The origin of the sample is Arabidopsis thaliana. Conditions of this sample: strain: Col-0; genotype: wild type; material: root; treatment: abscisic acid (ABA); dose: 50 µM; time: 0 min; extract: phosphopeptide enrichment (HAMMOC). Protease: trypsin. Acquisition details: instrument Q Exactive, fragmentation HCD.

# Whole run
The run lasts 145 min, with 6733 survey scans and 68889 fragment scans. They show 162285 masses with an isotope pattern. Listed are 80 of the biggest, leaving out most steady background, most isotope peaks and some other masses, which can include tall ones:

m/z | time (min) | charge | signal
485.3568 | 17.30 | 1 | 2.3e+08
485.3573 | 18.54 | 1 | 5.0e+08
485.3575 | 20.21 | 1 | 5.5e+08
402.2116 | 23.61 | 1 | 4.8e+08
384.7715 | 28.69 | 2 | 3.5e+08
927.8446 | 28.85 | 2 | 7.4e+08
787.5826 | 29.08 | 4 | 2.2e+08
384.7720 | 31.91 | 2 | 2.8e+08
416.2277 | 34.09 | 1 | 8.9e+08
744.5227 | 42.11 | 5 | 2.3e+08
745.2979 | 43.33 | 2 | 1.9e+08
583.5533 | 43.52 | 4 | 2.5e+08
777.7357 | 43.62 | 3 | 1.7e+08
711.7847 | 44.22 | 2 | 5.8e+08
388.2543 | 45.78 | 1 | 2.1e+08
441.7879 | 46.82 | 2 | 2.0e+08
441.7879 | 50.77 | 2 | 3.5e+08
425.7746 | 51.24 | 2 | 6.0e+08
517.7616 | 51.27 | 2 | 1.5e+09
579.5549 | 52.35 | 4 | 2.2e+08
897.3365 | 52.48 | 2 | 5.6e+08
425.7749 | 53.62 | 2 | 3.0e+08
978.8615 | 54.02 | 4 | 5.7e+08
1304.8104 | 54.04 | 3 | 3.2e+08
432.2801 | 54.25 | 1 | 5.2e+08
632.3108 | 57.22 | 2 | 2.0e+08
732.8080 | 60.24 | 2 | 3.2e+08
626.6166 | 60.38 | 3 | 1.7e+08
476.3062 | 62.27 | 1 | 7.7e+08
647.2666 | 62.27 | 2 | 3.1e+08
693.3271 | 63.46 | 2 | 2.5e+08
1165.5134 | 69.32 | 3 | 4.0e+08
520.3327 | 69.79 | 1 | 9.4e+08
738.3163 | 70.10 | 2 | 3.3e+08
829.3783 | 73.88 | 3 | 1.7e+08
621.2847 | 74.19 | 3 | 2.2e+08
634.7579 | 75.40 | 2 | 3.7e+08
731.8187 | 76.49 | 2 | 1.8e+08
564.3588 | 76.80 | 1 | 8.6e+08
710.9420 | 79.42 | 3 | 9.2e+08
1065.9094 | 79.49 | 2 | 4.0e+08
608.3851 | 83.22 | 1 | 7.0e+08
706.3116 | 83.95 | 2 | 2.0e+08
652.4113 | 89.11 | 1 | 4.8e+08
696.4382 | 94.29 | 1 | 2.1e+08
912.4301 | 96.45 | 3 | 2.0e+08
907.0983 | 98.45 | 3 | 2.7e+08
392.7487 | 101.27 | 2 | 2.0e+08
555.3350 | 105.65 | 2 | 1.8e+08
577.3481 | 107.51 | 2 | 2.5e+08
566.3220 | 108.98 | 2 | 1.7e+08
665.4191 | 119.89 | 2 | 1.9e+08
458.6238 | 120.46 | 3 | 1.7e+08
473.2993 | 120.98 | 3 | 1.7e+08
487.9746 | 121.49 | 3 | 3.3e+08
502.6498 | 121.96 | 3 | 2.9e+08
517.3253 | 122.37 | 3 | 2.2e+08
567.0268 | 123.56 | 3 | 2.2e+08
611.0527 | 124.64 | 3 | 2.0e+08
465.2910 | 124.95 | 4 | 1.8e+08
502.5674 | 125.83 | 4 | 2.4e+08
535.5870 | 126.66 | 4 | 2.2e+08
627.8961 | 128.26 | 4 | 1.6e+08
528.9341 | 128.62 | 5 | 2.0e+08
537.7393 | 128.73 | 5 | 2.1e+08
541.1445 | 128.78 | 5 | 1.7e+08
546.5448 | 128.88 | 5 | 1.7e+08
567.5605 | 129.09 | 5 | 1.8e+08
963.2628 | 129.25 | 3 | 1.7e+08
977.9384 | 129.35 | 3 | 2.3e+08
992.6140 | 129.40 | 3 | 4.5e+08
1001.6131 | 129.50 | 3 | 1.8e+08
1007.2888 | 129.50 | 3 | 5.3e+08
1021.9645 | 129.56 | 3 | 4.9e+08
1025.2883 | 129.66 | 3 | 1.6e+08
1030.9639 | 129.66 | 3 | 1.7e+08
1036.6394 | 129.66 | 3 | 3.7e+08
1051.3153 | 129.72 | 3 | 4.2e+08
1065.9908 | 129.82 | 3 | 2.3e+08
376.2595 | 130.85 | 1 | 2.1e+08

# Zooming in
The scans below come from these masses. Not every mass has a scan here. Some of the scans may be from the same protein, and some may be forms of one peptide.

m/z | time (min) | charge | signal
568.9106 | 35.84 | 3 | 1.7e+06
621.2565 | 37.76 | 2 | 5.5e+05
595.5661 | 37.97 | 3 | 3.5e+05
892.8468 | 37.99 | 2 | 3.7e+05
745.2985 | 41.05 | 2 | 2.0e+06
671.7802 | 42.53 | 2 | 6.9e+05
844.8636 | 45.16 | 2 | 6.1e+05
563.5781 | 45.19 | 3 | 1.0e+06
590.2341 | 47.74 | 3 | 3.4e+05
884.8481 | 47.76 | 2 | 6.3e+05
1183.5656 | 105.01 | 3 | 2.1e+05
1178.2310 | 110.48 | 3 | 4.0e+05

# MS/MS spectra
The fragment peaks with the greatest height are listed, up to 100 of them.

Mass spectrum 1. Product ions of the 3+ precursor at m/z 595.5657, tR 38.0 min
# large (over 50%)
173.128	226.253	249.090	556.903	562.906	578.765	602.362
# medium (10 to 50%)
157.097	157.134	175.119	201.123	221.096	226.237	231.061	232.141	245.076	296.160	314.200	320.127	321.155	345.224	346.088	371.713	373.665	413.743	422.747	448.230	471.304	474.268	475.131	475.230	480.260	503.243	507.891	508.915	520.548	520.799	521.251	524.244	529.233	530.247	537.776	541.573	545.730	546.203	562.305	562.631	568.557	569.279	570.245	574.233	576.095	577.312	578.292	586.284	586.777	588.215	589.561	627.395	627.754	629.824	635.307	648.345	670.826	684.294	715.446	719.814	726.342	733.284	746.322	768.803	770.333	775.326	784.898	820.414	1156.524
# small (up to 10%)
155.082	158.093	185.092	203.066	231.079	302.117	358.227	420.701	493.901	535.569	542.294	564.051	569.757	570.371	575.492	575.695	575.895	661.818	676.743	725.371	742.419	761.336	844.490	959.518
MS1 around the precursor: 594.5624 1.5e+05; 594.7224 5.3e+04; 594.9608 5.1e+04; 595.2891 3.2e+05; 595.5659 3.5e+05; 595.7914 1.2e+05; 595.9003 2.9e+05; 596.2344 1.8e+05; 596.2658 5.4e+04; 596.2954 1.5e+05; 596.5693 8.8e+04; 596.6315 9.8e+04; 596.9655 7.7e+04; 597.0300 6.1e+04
Peak assignments: {"569.279": "y4", "725.371": "y6 +GV", "420.701": "y7 2+ +D", "676.743": "y11 2+", "733.284": "y12 2+ +I", "768.803": "y13 2+ +A", "249.090": "b2 +M(+15.99)T", "320.127": "b3 +A", "471.304": "y4-H3PO4", "570.371": "y5-H3PO4", "627.395": "y6-H3PO4", "314.200": "y6-H3PO4 2+", "742.419": "y7-H3PO4", "371.713": "y7-H3PO4 2+", "570.245": "y10-H3PO4 2+", "627.754": "y11-H3PO4 2+", "684.294": "y12-H3PO4 2+", "719.814": "y13-H3PO4 2+", "770.333": "y14-H3PO4 2+", "185.092": "b2-CH4SO", "231.079": "b2-H2O", "302.117": "b3-H2O", "221.096": "a2", "562.906": "p-H3PO4 3+", "574.233": "p-CH4SO 3+", "589.561": "p-H2O 3+", "346.088": "DDD internal"}
Peptide call: M(+15.99)TAIDS(+79.97)DDDGVVRS(+79.97)K
Match confidence: 0.99
From: At1g70770 (F15H11.2, Q9S791)

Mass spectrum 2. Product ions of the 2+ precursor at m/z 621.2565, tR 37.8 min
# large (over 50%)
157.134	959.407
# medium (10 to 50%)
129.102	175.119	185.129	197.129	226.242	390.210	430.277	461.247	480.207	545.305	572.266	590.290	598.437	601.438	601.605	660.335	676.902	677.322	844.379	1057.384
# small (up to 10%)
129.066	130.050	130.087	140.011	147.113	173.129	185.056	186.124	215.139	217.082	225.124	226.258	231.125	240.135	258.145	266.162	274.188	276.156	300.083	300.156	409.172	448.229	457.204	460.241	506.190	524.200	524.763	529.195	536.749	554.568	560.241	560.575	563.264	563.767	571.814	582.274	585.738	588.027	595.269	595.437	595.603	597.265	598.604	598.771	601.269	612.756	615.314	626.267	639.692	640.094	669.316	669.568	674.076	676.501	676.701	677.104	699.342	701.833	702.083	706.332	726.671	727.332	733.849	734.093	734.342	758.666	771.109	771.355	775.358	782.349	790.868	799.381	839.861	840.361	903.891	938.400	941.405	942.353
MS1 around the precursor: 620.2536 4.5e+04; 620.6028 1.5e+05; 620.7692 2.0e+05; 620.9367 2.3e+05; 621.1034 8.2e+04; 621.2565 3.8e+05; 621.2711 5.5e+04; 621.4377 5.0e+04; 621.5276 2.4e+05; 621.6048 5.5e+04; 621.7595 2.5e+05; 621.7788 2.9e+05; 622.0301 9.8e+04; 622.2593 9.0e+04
Peak assignments: {"175.119": "y1 +R", "274.188": "y2 +V", "430.277": "y4 +GV", "545.305": "y5 +D", "660.335": "y6 +D", "775.358": "y7 +D", "942.353": "y8 +S(+79.97)", "1057.384": "y9 +D", "529.195": "y9 2+", "585.738": "y10 2+ +I", "185.129": "b2 +AI", "300.156": "b3 +D", "844.379": "y8-H3PO4", "959.407": "y9-H3PO4", "480.207": "y9-H3PO4 2+", "536.749": "y10-H3PO4 2+", "157.134": "a2", "572.266": "p-H3PO4 2+"}
Peptide call: AIDS(+79.97)DDDGVVR
Match confidence: 0.99
From: At1g70770 (F15H11.2, Q9S791)

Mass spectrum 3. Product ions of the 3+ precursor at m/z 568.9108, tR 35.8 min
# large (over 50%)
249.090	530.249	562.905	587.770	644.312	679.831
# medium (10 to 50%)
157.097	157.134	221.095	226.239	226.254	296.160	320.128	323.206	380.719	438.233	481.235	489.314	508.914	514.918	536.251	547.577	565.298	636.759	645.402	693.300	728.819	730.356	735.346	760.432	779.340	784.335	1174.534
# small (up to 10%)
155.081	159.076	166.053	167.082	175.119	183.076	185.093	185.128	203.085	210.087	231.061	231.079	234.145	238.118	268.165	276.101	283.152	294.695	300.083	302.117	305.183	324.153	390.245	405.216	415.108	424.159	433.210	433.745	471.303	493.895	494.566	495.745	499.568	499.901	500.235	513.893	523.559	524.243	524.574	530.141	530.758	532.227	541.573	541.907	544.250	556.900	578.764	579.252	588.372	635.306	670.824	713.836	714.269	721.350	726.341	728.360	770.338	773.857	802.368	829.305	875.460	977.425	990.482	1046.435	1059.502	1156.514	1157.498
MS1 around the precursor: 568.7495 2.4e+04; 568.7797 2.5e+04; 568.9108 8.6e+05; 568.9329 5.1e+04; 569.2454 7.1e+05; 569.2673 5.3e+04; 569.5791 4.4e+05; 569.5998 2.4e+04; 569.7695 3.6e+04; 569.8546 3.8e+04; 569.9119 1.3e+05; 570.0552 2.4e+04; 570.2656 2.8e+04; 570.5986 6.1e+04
Against scan 1, this peptide measures about 79.96 Da lighter. Recurring here: that scan's b2 and b3. Moved by the same mass, divided by the ion's charge: that scan's y4 to 489.314, y6 to 645.402, y7 2+ to 380.719, y11 2+ to 636.759, y12 2+ to 693.300.
Peak assignments: {"234.145": "y2 +SK", "390.245": "y3 +R", "489.314": "y4 +V", "294.695": "y5 2+ +V", "645.402": "y6 +G", "323.206": "y6 2+", "760.432": "y7 +D", "380.719": "y7 2+", "875.460": "y8 +D", "438.233": "y8 2+", "990.482": "y9 +D", "495.745": "y9 2+", "636.759": "y11 2+ +DS(+79.97)", "693.300": "y12 2+ +I", "728.819": "y13 2+ +A", "779.340": "y14 2+ +T", "249.090": "b2 +M(+15.99)T", "320.128": "b3 +A", "433.210": "b4 +I", "471.303": "y4-H2O", "1059.502": "y10-H3PO4", "1174.534": "y11-H3PO4", "587.770": "y11-H3PO4 2+", "644.312": "y12-H3PO4 2+", "679.831": "y13-H3PO4 2+", "730.356": "y14-H3PO4 2+", "770.338": "y14-H2O 2+", "185.093": "b2-CH4SO", "231.079": "b2-H2O", "302.117": "b3-H2O", "221.095": "a2", "405.216": "a4", "536.251": "p-H3PO4 3+", "547.577": "p-CH4SO 3+", "562.905": "p-H2O 3+", "157.097": "GV internal", "157.134": "AI-CO internal", "185.128": "AI internal", "231.061": "DD internal"}
Peptide call: M(+15.99)TAIDS(+79.97)DDDGVVRSK
Match confidence: 0.99
From: At1g70770 (F15H11.2, Q9S791)

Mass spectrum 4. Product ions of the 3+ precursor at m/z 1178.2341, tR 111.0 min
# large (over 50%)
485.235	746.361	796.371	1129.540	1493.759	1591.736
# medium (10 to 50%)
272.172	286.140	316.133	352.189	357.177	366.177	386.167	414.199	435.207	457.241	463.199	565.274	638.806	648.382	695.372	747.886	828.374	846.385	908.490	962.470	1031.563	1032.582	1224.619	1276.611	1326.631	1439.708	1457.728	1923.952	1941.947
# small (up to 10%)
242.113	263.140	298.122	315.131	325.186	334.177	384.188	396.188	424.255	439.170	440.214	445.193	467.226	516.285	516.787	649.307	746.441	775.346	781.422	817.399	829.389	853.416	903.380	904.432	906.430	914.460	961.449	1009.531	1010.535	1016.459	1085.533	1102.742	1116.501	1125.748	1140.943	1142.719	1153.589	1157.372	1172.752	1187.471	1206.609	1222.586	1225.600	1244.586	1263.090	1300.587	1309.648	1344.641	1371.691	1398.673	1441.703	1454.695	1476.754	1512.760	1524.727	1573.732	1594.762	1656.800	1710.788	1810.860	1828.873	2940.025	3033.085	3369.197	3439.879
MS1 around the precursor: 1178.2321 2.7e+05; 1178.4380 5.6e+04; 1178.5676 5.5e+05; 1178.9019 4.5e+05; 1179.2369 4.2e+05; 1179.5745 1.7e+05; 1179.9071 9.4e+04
Peak assignments: {"272.172": "y2 +PR", "439.170": "y3 +S(+79.97)", "649.307": "y5 +PL", "746.361": "y6 +P", "817.399": "y7 +A", "904.432": "y8 +S", "961.449": "y9 +G", "1129.540": "y11 +PA", "565.274": "y11 2+", "1276.611": "y12 +F", "638.806": "y12 2+", "1591.736": "y15 +PSM", "796.371": "y15 2+", "1524.727": "y31 2+", "286.140": "b3 +DAV", "357.177": "b4 +A", "414.199": "b5 +G", "485.235": "b6 +A", "695.372": "b8 +PI", "908.490": "b10 +NV", "1009.531": "b11 +T", "1153.589": "b13 +GS", "1224.619": "b14 +A", "1828.873": "b21", "1941.947": "b22 +I", "648.382": "y6-H3PO4", "1031.563": "y11-H3PO4", "516.285": "y11-H3PO4 2+", "1493.759": "y15-H3PO4", "1573.732": "y15-H2O", "396.188": "b5-H2O", "467.226": "b6-H2O", "1206.609": "b14-H2O", "1710.788": "b20-NH3", "1810.860": "b21-H2O", "1923.952": "b22-H2O", "457.241": "a6", "298.122": "PSM-H2O internal", "316.133": "PSM internal", "325.186": "PIN internal", "384.188": "PAGSA internal", "424.255": "PINV internal", "463.199": "PSMF internal", "516.787": "y11-H3PO4 2+ iso1", "1010.535": "b11 iso1"}
Peptide call: DAVAGAPINVTGSASGSNSATIPSMFPAGSAPPLS(+79.97)PR
Match confidence: 0.99
From: Serine/threonine protein phosphatase 2A regulatory subunit B''beta (B''BETA, Q5QIT3) (or a close relative)

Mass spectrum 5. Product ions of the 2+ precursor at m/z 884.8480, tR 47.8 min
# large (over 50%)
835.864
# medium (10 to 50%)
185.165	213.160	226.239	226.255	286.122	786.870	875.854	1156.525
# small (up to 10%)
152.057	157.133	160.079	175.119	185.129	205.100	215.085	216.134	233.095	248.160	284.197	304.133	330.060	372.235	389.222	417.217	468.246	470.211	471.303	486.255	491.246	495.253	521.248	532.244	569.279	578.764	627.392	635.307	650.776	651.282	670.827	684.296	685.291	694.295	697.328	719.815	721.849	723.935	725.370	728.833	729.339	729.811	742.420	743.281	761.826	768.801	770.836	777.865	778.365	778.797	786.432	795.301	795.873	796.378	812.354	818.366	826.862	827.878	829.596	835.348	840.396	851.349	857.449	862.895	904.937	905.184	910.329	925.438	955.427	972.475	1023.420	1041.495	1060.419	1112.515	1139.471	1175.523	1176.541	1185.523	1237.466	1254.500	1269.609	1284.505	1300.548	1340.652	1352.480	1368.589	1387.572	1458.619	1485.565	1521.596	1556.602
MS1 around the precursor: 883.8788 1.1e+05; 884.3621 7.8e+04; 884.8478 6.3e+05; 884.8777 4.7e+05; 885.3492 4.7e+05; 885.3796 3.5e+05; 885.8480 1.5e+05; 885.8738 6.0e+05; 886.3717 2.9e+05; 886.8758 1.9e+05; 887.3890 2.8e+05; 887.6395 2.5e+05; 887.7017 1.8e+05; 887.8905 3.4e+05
Compared with scan 1, this peptide measures about 15.99 Da lighter. The peaks in common include that scan's y4, y6 and y13 2+. Shifted by that mass: scan 1's b2 to 233.095, b3 to 304.133.
Peak assignments: {"470.211": "y3 +RS(+79.97)K", "569.279": "y4 +V", "725.370": "y6 +GV", "840.396": "y7 +D", "955.427": "y8 +D", "1352.480": "y11 +DS(+79.97)D", "768.801": "y13 2+ +AI", "233.095": "b2 +MT", "304.133": "b3 +A", "417.217": "b4 +I", "532.244": "b5 +D", "216.134": "y2-H3PO4", "372.235": "y3-H3PO4", "471.303": "y4-H3PO4", "627.392": "y6-H3PO4", "742.420": "y7-H3PO4", "857.449": "y8-H3PO4", "972.475": "y9-H3PO4", "1139.471": "y10-H3PO4", "1254.500": "y11-H3PO4", "684.296": "y12-H3PO4 2+", "719.815": "y13-H3PO4 2+", "215.085": "b2-H2O", "286.122": "b3-H2O", "205.100": "a2", "389.222": "a4", "835.864": "p-H3PO4 2+", "157.133": "AI-CO internal", "185.129": "AI internal"}
Peptide call: MTAIDS(+79.97)DDDGVVRS(+79.97)K
Match confidence: 0.99
From: At1g70770 (F15H11.2, Q9S791)

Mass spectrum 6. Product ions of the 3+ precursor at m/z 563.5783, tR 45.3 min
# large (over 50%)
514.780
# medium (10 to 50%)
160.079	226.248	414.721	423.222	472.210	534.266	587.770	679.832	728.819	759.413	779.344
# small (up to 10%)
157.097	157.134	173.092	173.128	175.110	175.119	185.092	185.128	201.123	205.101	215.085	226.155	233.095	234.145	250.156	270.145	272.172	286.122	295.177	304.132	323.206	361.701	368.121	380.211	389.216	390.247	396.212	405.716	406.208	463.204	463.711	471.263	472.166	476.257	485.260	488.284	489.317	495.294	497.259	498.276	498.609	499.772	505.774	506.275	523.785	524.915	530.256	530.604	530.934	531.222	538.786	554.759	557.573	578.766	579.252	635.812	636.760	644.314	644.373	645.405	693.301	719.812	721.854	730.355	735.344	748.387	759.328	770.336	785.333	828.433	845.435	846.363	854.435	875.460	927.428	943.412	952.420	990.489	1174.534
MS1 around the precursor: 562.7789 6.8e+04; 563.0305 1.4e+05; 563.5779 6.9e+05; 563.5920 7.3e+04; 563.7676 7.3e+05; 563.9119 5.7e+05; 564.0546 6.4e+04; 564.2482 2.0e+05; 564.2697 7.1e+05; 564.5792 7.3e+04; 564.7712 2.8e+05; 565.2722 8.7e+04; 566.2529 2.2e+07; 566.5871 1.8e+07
Compared with scan 5, the neutral mass is about 79.97 Da lighter. Recurring here: scan 5's b2 and b3. Moved by the same mass, divided by the ion's charge: scan 5's y3 to 390.247, y4 to 489.317, y6 to 645.405, y8 to 875.460, y13 2+ to 728.819.
Peak assignments: {"234.145": "y2 +SK", "390.247": "y3 +R", "489.317": "y4 +V", "645.405": "y6 +GV", "323.206": "y6 2+", "875.460": "y8 +DD", "990.489": "y9 +D", "579.252": "y10 2+ +S(+79.97)", "636.760": "y11 2+ +D", "693.301": "y12 2+ +I", "728.819": "y13 2+ +A", "779.344": "y14 2+ +T", "233.095": "b2 +MT", "304.132": "b3 +A", "530.256": "y10-H3PO4 2+", "1174.534": "y11-H3PO4", "587.770": "y11-H3PO4 2+", "644.314": "y12-H3PO4 2+", "679.832": "y13-H3PO4 2+", "719.812": "y13-H2O 2+", "730.355": "y14-H3PO4 2+", "770.336": "y14-H2O 2+", "215.085": "b2-H2O", "286.122": "b3-H2O", "205.101": "a2", "557.573": "p-H2O 3+"}
Peptide call: MTAIDS(+79.97)DDDGVVRSK
Match confidence: 0.99
From: At1g70770 (F15H11.2, Q9S791)

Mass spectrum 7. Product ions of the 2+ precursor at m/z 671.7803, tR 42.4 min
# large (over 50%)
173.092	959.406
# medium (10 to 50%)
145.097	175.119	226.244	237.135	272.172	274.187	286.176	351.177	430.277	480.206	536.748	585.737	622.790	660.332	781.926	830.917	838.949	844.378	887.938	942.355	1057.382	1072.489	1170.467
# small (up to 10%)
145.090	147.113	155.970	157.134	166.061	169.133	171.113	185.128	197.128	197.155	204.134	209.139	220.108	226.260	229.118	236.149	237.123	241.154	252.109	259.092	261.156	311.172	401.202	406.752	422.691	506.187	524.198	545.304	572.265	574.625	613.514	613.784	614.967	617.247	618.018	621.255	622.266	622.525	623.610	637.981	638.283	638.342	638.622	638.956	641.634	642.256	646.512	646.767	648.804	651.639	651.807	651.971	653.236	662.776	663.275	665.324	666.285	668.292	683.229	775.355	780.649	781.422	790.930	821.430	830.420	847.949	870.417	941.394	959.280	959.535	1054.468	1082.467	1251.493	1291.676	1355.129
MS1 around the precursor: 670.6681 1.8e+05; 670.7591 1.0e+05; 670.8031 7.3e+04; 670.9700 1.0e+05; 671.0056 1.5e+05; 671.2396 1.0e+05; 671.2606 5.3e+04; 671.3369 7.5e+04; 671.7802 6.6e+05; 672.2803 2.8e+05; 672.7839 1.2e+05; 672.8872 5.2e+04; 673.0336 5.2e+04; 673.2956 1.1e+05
Compared with scan 2, this peptide measures about 101.05 Da heavier. Shared peaks include scan 2's y2, y4, y5, y6, y7, y8, y9 and y10 2+. Shifted by that mass: scan 2's b2 to 286.176 (b3 here), b3 to 401.202 (b4 here).
Peak assignments: {"175.119": "y1 +R", "274.187": "y2 +V", "430.277": "y4 +GV", "545.304": "y5 +D", "660.332": "y6 +D", "775.355": "y7 +D", "942.355": "y8 +S(+79.97)", "1057.382": "y9 +D", "1170.467": "y10 +I", "585.737": "y10 2+", "621.255": "y11 2+ +A", "173.092": "b2 +TA", "286.176": "b3 +I", "401.202": "b4 +D", "683.229": "b6 +S(+79.97)D", "844.378": "y8-H3PO4", "422.691": "y8-H3PO4 2+", "959.406": "y9-H3PO4", "480.206": "y9-H3PO4 2+", "1072.489": "y10-H3PO4", "536.748": "y10-H3PO4 2+", "572.265": "y11-H3PO4 2+", "145.097": "a2", "622.790": "p-H3PO4 2+", "662.776": "p-H2O 2+", "157.134": "AI-CO internal", "185.128": "AI internal", "229.118": "ID internal", "663.275": "p-H2O 2+ iso1"}
Peptide call: TAIDS(+79.97)DDDGVVR
Match confidence: 0.99
From: At1g70770 (F15H11.2, Q9S791)

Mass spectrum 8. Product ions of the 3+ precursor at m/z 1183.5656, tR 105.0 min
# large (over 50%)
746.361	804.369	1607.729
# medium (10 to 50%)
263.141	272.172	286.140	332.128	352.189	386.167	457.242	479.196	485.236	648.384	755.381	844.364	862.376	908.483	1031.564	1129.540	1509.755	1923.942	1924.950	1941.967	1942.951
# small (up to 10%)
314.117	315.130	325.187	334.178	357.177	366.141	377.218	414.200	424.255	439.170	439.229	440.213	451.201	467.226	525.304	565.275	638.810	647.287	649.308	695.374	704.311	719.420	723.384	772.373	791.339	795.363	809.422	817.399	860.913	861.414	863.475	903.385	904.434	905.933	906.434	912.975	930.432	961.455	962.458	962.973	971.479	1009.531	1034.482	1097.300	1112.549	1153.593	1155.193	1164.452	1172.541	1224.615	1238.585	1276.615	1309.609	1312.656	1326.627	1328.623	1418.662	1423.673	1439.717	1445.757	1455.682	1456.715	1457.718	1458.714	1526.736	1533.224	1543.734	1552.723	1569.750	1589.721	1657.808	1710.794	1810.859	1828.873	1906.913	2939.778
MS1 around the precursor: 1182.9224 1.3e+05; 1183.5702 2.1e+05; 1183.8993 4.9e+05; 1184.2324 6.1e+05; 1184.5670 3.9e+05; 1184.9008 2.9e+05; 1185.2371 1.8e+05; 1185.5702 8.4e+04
Against scan 4, this peptide measures about 15.99 Da heavier. Recurring here: that scan's y6, y7, y8, y9, y11, y11 2+, y12 and y12 2+. Moved by the same mass, divided by the ion's charge: scan 4's y15 to 1607.729, y15 2+ to 804.369.
Peak assignments: {"272.172": "y2 +PR", "439.170": "y3 +S(+79.97)", "649.308": "y5 +PL", "746.361": "y6 +P", "817.399": "y7 +A", "904.434": "y8 +S", "961.455": "y9 +G", "1129.540": "y11 +PA", "565.275": "y11 2+", "1276.615": "y12 +F", "638.810": "y12 2+", "1607.729": "y15 +PSM(+15.99)", "804.369": "y15 2+", "860.913": "y16 2+ +I", "286.140": "b3 +DAV", "357.177": "b4 +A", "414.200": "b5 +G", "485.236": "b6 +A", "695.374": "b8 +PI", "809.422": "b9 +N", "908.483": "b10 +V", "1009.531": "b11 +T", "1153.593": "b13 +GS", "1224.615": "b14 +A", "1569.750": "b18", "1828.873": "b21 +SAT", "1941.967": "b22 +I", "648.384": "y6-H3PO4", "719.420": "y7-H3PO4", "863.475": "y9-H3PO4", "1031.564": "y11-H3PO4", "1509.755": "y15-H3PO4", "1543.734": "y15-CH4SO", "1589.721": "y15-H2O", "755.381": "y15-H3PO4 2+", "772.373": "y15-CH4SO 2+", "795.363": "y15-H2O 2+", "1418.662": "y29-H2O 2+", "467.226": "b6-H2O", "1552.723": "b18-NH3", "1710.794": "b20-NH3", "1810.859": "b21-H2O", "1923.942": "b22-H2O", "457.242": "a6", "314.117": "PSM(+15.99)-H2O internal", "325.187": "PIN internal", "332.128": "PSM(+15.99) internal", "424.255": "PINV internal", "479.196": "PSM(+15.99)F internal", "525.304": "PINVT internal", "647.287": "PSM(+15.99)FPA internal", "861.414": "y16 2+ iso1", "1924.950": "b22-H2O iso1"}
Peptide call: DAVAGAPINVTGSASGSNSATIPSM(+15.99)FPAGSAPPLS(+79.97)PR
Match confidence: 0.99
From: Serine/threonine protein phosphatase 2A regulatory subunit B''beta (B''BETA, Q5QIT3) (or a close relative)

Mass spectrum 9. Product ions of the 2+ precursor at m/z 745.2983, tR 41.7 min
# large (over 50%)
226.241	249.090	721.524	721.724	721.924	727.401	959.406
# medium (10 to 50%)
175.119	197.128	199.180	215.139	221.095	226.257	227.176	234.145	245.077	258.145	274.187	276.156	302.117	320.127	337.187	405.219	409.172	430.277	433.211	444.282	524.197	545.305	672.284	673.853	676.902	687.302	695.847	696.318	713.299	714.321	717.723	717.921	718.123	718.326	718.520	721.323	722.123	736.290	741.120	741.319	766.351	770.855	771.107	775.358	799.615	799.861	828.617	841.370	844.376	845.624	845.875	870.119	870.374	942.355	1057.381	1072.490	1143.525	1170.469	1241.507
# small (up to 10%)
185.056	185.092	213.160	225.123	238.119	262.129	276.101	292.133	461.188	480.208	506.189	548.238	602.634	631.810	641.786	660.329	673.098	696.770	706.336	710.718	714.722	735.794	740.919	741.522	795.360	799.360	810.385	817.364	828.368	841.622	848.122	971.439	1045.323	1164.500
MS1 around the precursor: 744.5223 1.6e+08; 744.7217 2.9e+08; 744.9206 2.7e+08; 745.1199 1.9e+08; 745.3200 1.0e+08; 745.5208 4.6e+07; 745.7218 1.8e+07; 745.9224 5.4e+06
Relative to scan 3, this peptide measures about 215.13 Da lighter. Recurring here: scan 3's b2, b3 and b4. Shifted by that mass: that scan's y3 to 175.119 (y1 here), y4 to 274.187 (y2 here), y6 to 430.277 (y4 here), y7 to 545.305 (y5 here), y8 to 660.329 (y6 here).
Peak assignments: {"175.119": "y1 +R", "274.187": "y2 +V", "430.277": "y4 +GV", "545.305": "y5 +D", "660.329": "y6 +D", "775.358": "y7 +D", "942.355": "y8 +S(+79.97)", "1057.381": "y9 +D", "1170.469": "y10 +I", "1241.507": "y11 +A", "249.090": "b2 +M(+15.99)T", "320.127": "b3 +A", "433.211": "b4 +I", "548.238": "b5 +D", "844.376": "y8-H3PO4", "959.406": "y9-H3PO4", "480.208": "y9-H3PO4 2+", "1072.490": "y10-H3PO4", "1143.525": "y11-H3PO4", "185.092": "b2-CH4SO", "302.117": "b3-H2O", "221.095": "a2", "292.133": "a3", "405.219": "a4", "713.299": "p-CH4SO 2+", "736.290": "p-H2O 2+"}
Peptide call: M(+15.99)TAIDS(+79.97)DDDGVVR
Match confidence: 0.99
From: At1g70770 (F15H11.2, Q9S791)

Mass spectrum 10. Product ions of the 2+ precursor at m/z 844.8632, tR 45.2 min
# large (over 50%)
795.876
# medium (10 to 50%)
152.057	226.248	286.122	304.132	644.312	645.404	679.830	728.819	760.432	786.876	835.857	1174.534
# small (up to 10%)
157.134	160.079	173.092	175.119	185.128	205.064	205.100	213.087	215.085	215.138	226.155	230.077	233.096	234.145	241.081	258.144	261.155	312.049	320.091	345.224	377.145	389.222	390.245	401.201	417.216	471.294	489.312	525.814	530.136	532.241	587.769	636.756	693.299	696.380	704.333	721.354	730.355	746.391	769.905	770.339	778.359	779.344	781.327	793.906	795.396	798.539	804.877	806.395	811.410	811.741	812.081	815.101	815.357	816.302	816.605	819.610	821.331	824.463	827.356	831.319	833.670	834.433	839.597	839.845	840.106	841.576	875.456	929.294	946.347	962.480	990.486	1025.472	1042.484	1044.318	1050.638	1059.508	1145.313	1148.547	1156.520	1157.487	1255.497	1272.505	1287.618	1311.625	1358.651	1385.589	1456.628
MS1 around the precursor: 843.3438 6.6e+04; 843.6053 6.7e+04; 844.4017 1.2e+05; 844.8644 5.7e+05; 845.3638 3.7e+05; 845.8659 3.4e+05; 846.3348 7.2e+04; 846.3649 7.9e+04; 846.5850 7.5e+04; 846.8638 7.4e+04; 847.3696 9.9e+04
The same neutral mass as scan 6, in a different charge state and at about the same time. Recurring here: scan 6's y4, y6, y8, y9, y11 2+, y12 2+, y13 2+ and y14 2+.
Peak assignments: {"234.145": "y2 +SK", "390.245": "y3 +R", "489.312": "y4 +V", "645.404": "y6 +GV", "760.432": "y7 +D", "875.456": "y8 +D", "990.486": "y9 +D", "1157.487": "y10 +S(+79.97)", "1272.505": "y11 +D", "636.756": "y11 2+", "1385.589": "y12 +I", "693.299": "y12 2+", "1456.628": "y13 +A", "728.819": "y13 2+", "779.344": "y14 2+ +T", "233.096": "b2 +MT", "304.132": "b3 +A", "417.216": "b4 +I", "532.241": "b5 +D", "929.294": "b8 +S(+79.97)DD", "1044.318": "b9 +D", "1059.508": "y10-H3PO4", "1174.534": "y11-H3PO4", "1255.497": "y11-NH3", "587.769": "y11-H3PO4 2+", "1287.618": "y12-H3PO4", "644.312": "y12-H3PO4 2+", "1358.651": "y13-H3PO4", "679.830": "y13-H3PO4 2+", "730.355": "y14-H3PO4 2+", "770.339": "y14-H2O 2+", "215.085": "b2-H2O", "286.122": "b3-H2O", "831.319": "b8-H3PO4", "946.347": "b9-H3PO4", "205.100": "a2", "389.222": "a4", "795.876": "p-H3PO4 2+", "835.857": "p-H2O 2+", "157.134": "AI-CO internal", "173.092": "TA internal", "185.128": "AI internal", "401.201": "TAID internal"}
Peptide call: MTAIDS(+79.97)DDDGVVRSK
Match confidence: 0.99
From: At1g70770 (F15H11.2, Q9S791)

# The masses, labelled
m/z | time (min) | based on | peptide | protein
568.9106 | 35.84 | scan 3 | M(+15.99)TAIDS(+79.97)DDDGVVRSK | F15H11.2
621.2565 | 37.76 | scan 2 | AIDS(+79.97)DDDGVVR | F15H11.2
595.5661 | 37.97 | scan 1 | M(+15.99)TAIDS(+79.97)DDDGVVRS(+79.97)K | F15H11.2
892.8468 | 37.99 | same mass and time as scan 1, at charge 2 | M(+15.99)TAIDS(+79.97)DDDGVVRS(+79.97)K | F15H11.2
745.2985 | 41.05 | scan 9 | M(+15.99)TAIDS(+79.97)DDDGVVR | F15H11.2
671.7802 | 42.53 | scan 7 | TAIDS(+79.97)DDDGVVR | F15H11.2
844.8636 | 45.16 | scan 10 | MTAIDS(+79.97)DDDGVVRSK | F15H11.2
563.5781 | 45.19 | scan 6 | MTAIDS(+79.97)DDDGVVRSK | F15H11.2
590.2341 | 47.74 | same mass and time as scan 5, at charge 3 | MTAIDS(+79.97)DDDGVVRS(+79.97)K | F15H11.2
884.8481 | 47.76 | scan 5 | MTAIDS(+79.97)DDDGVVRS(+79.97)K | F15H11.2
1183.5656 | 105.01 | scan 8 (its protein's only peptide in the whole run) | DAVAGAPINVTGSASGSNSATIPSM(+15.99)FPAGSAPPLS(+79.97)PR | B''BETA (or a close relative) (rests on one peptide)
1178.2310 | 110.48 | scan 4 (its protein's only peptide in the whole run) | DAVAGAPINVTGSASGSNSATIPSMFPAGSAPPLS(+79.97)PR | B''BETA (or a close relative) (rests on one peptide)

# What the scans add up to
- Scans 1, 2, 3, 5, 6, 7, 9 and 10: 4 peptides of At1g70770 (F15H11.2, Q9S791). These scans cover residues 82-96 of its 610 residues.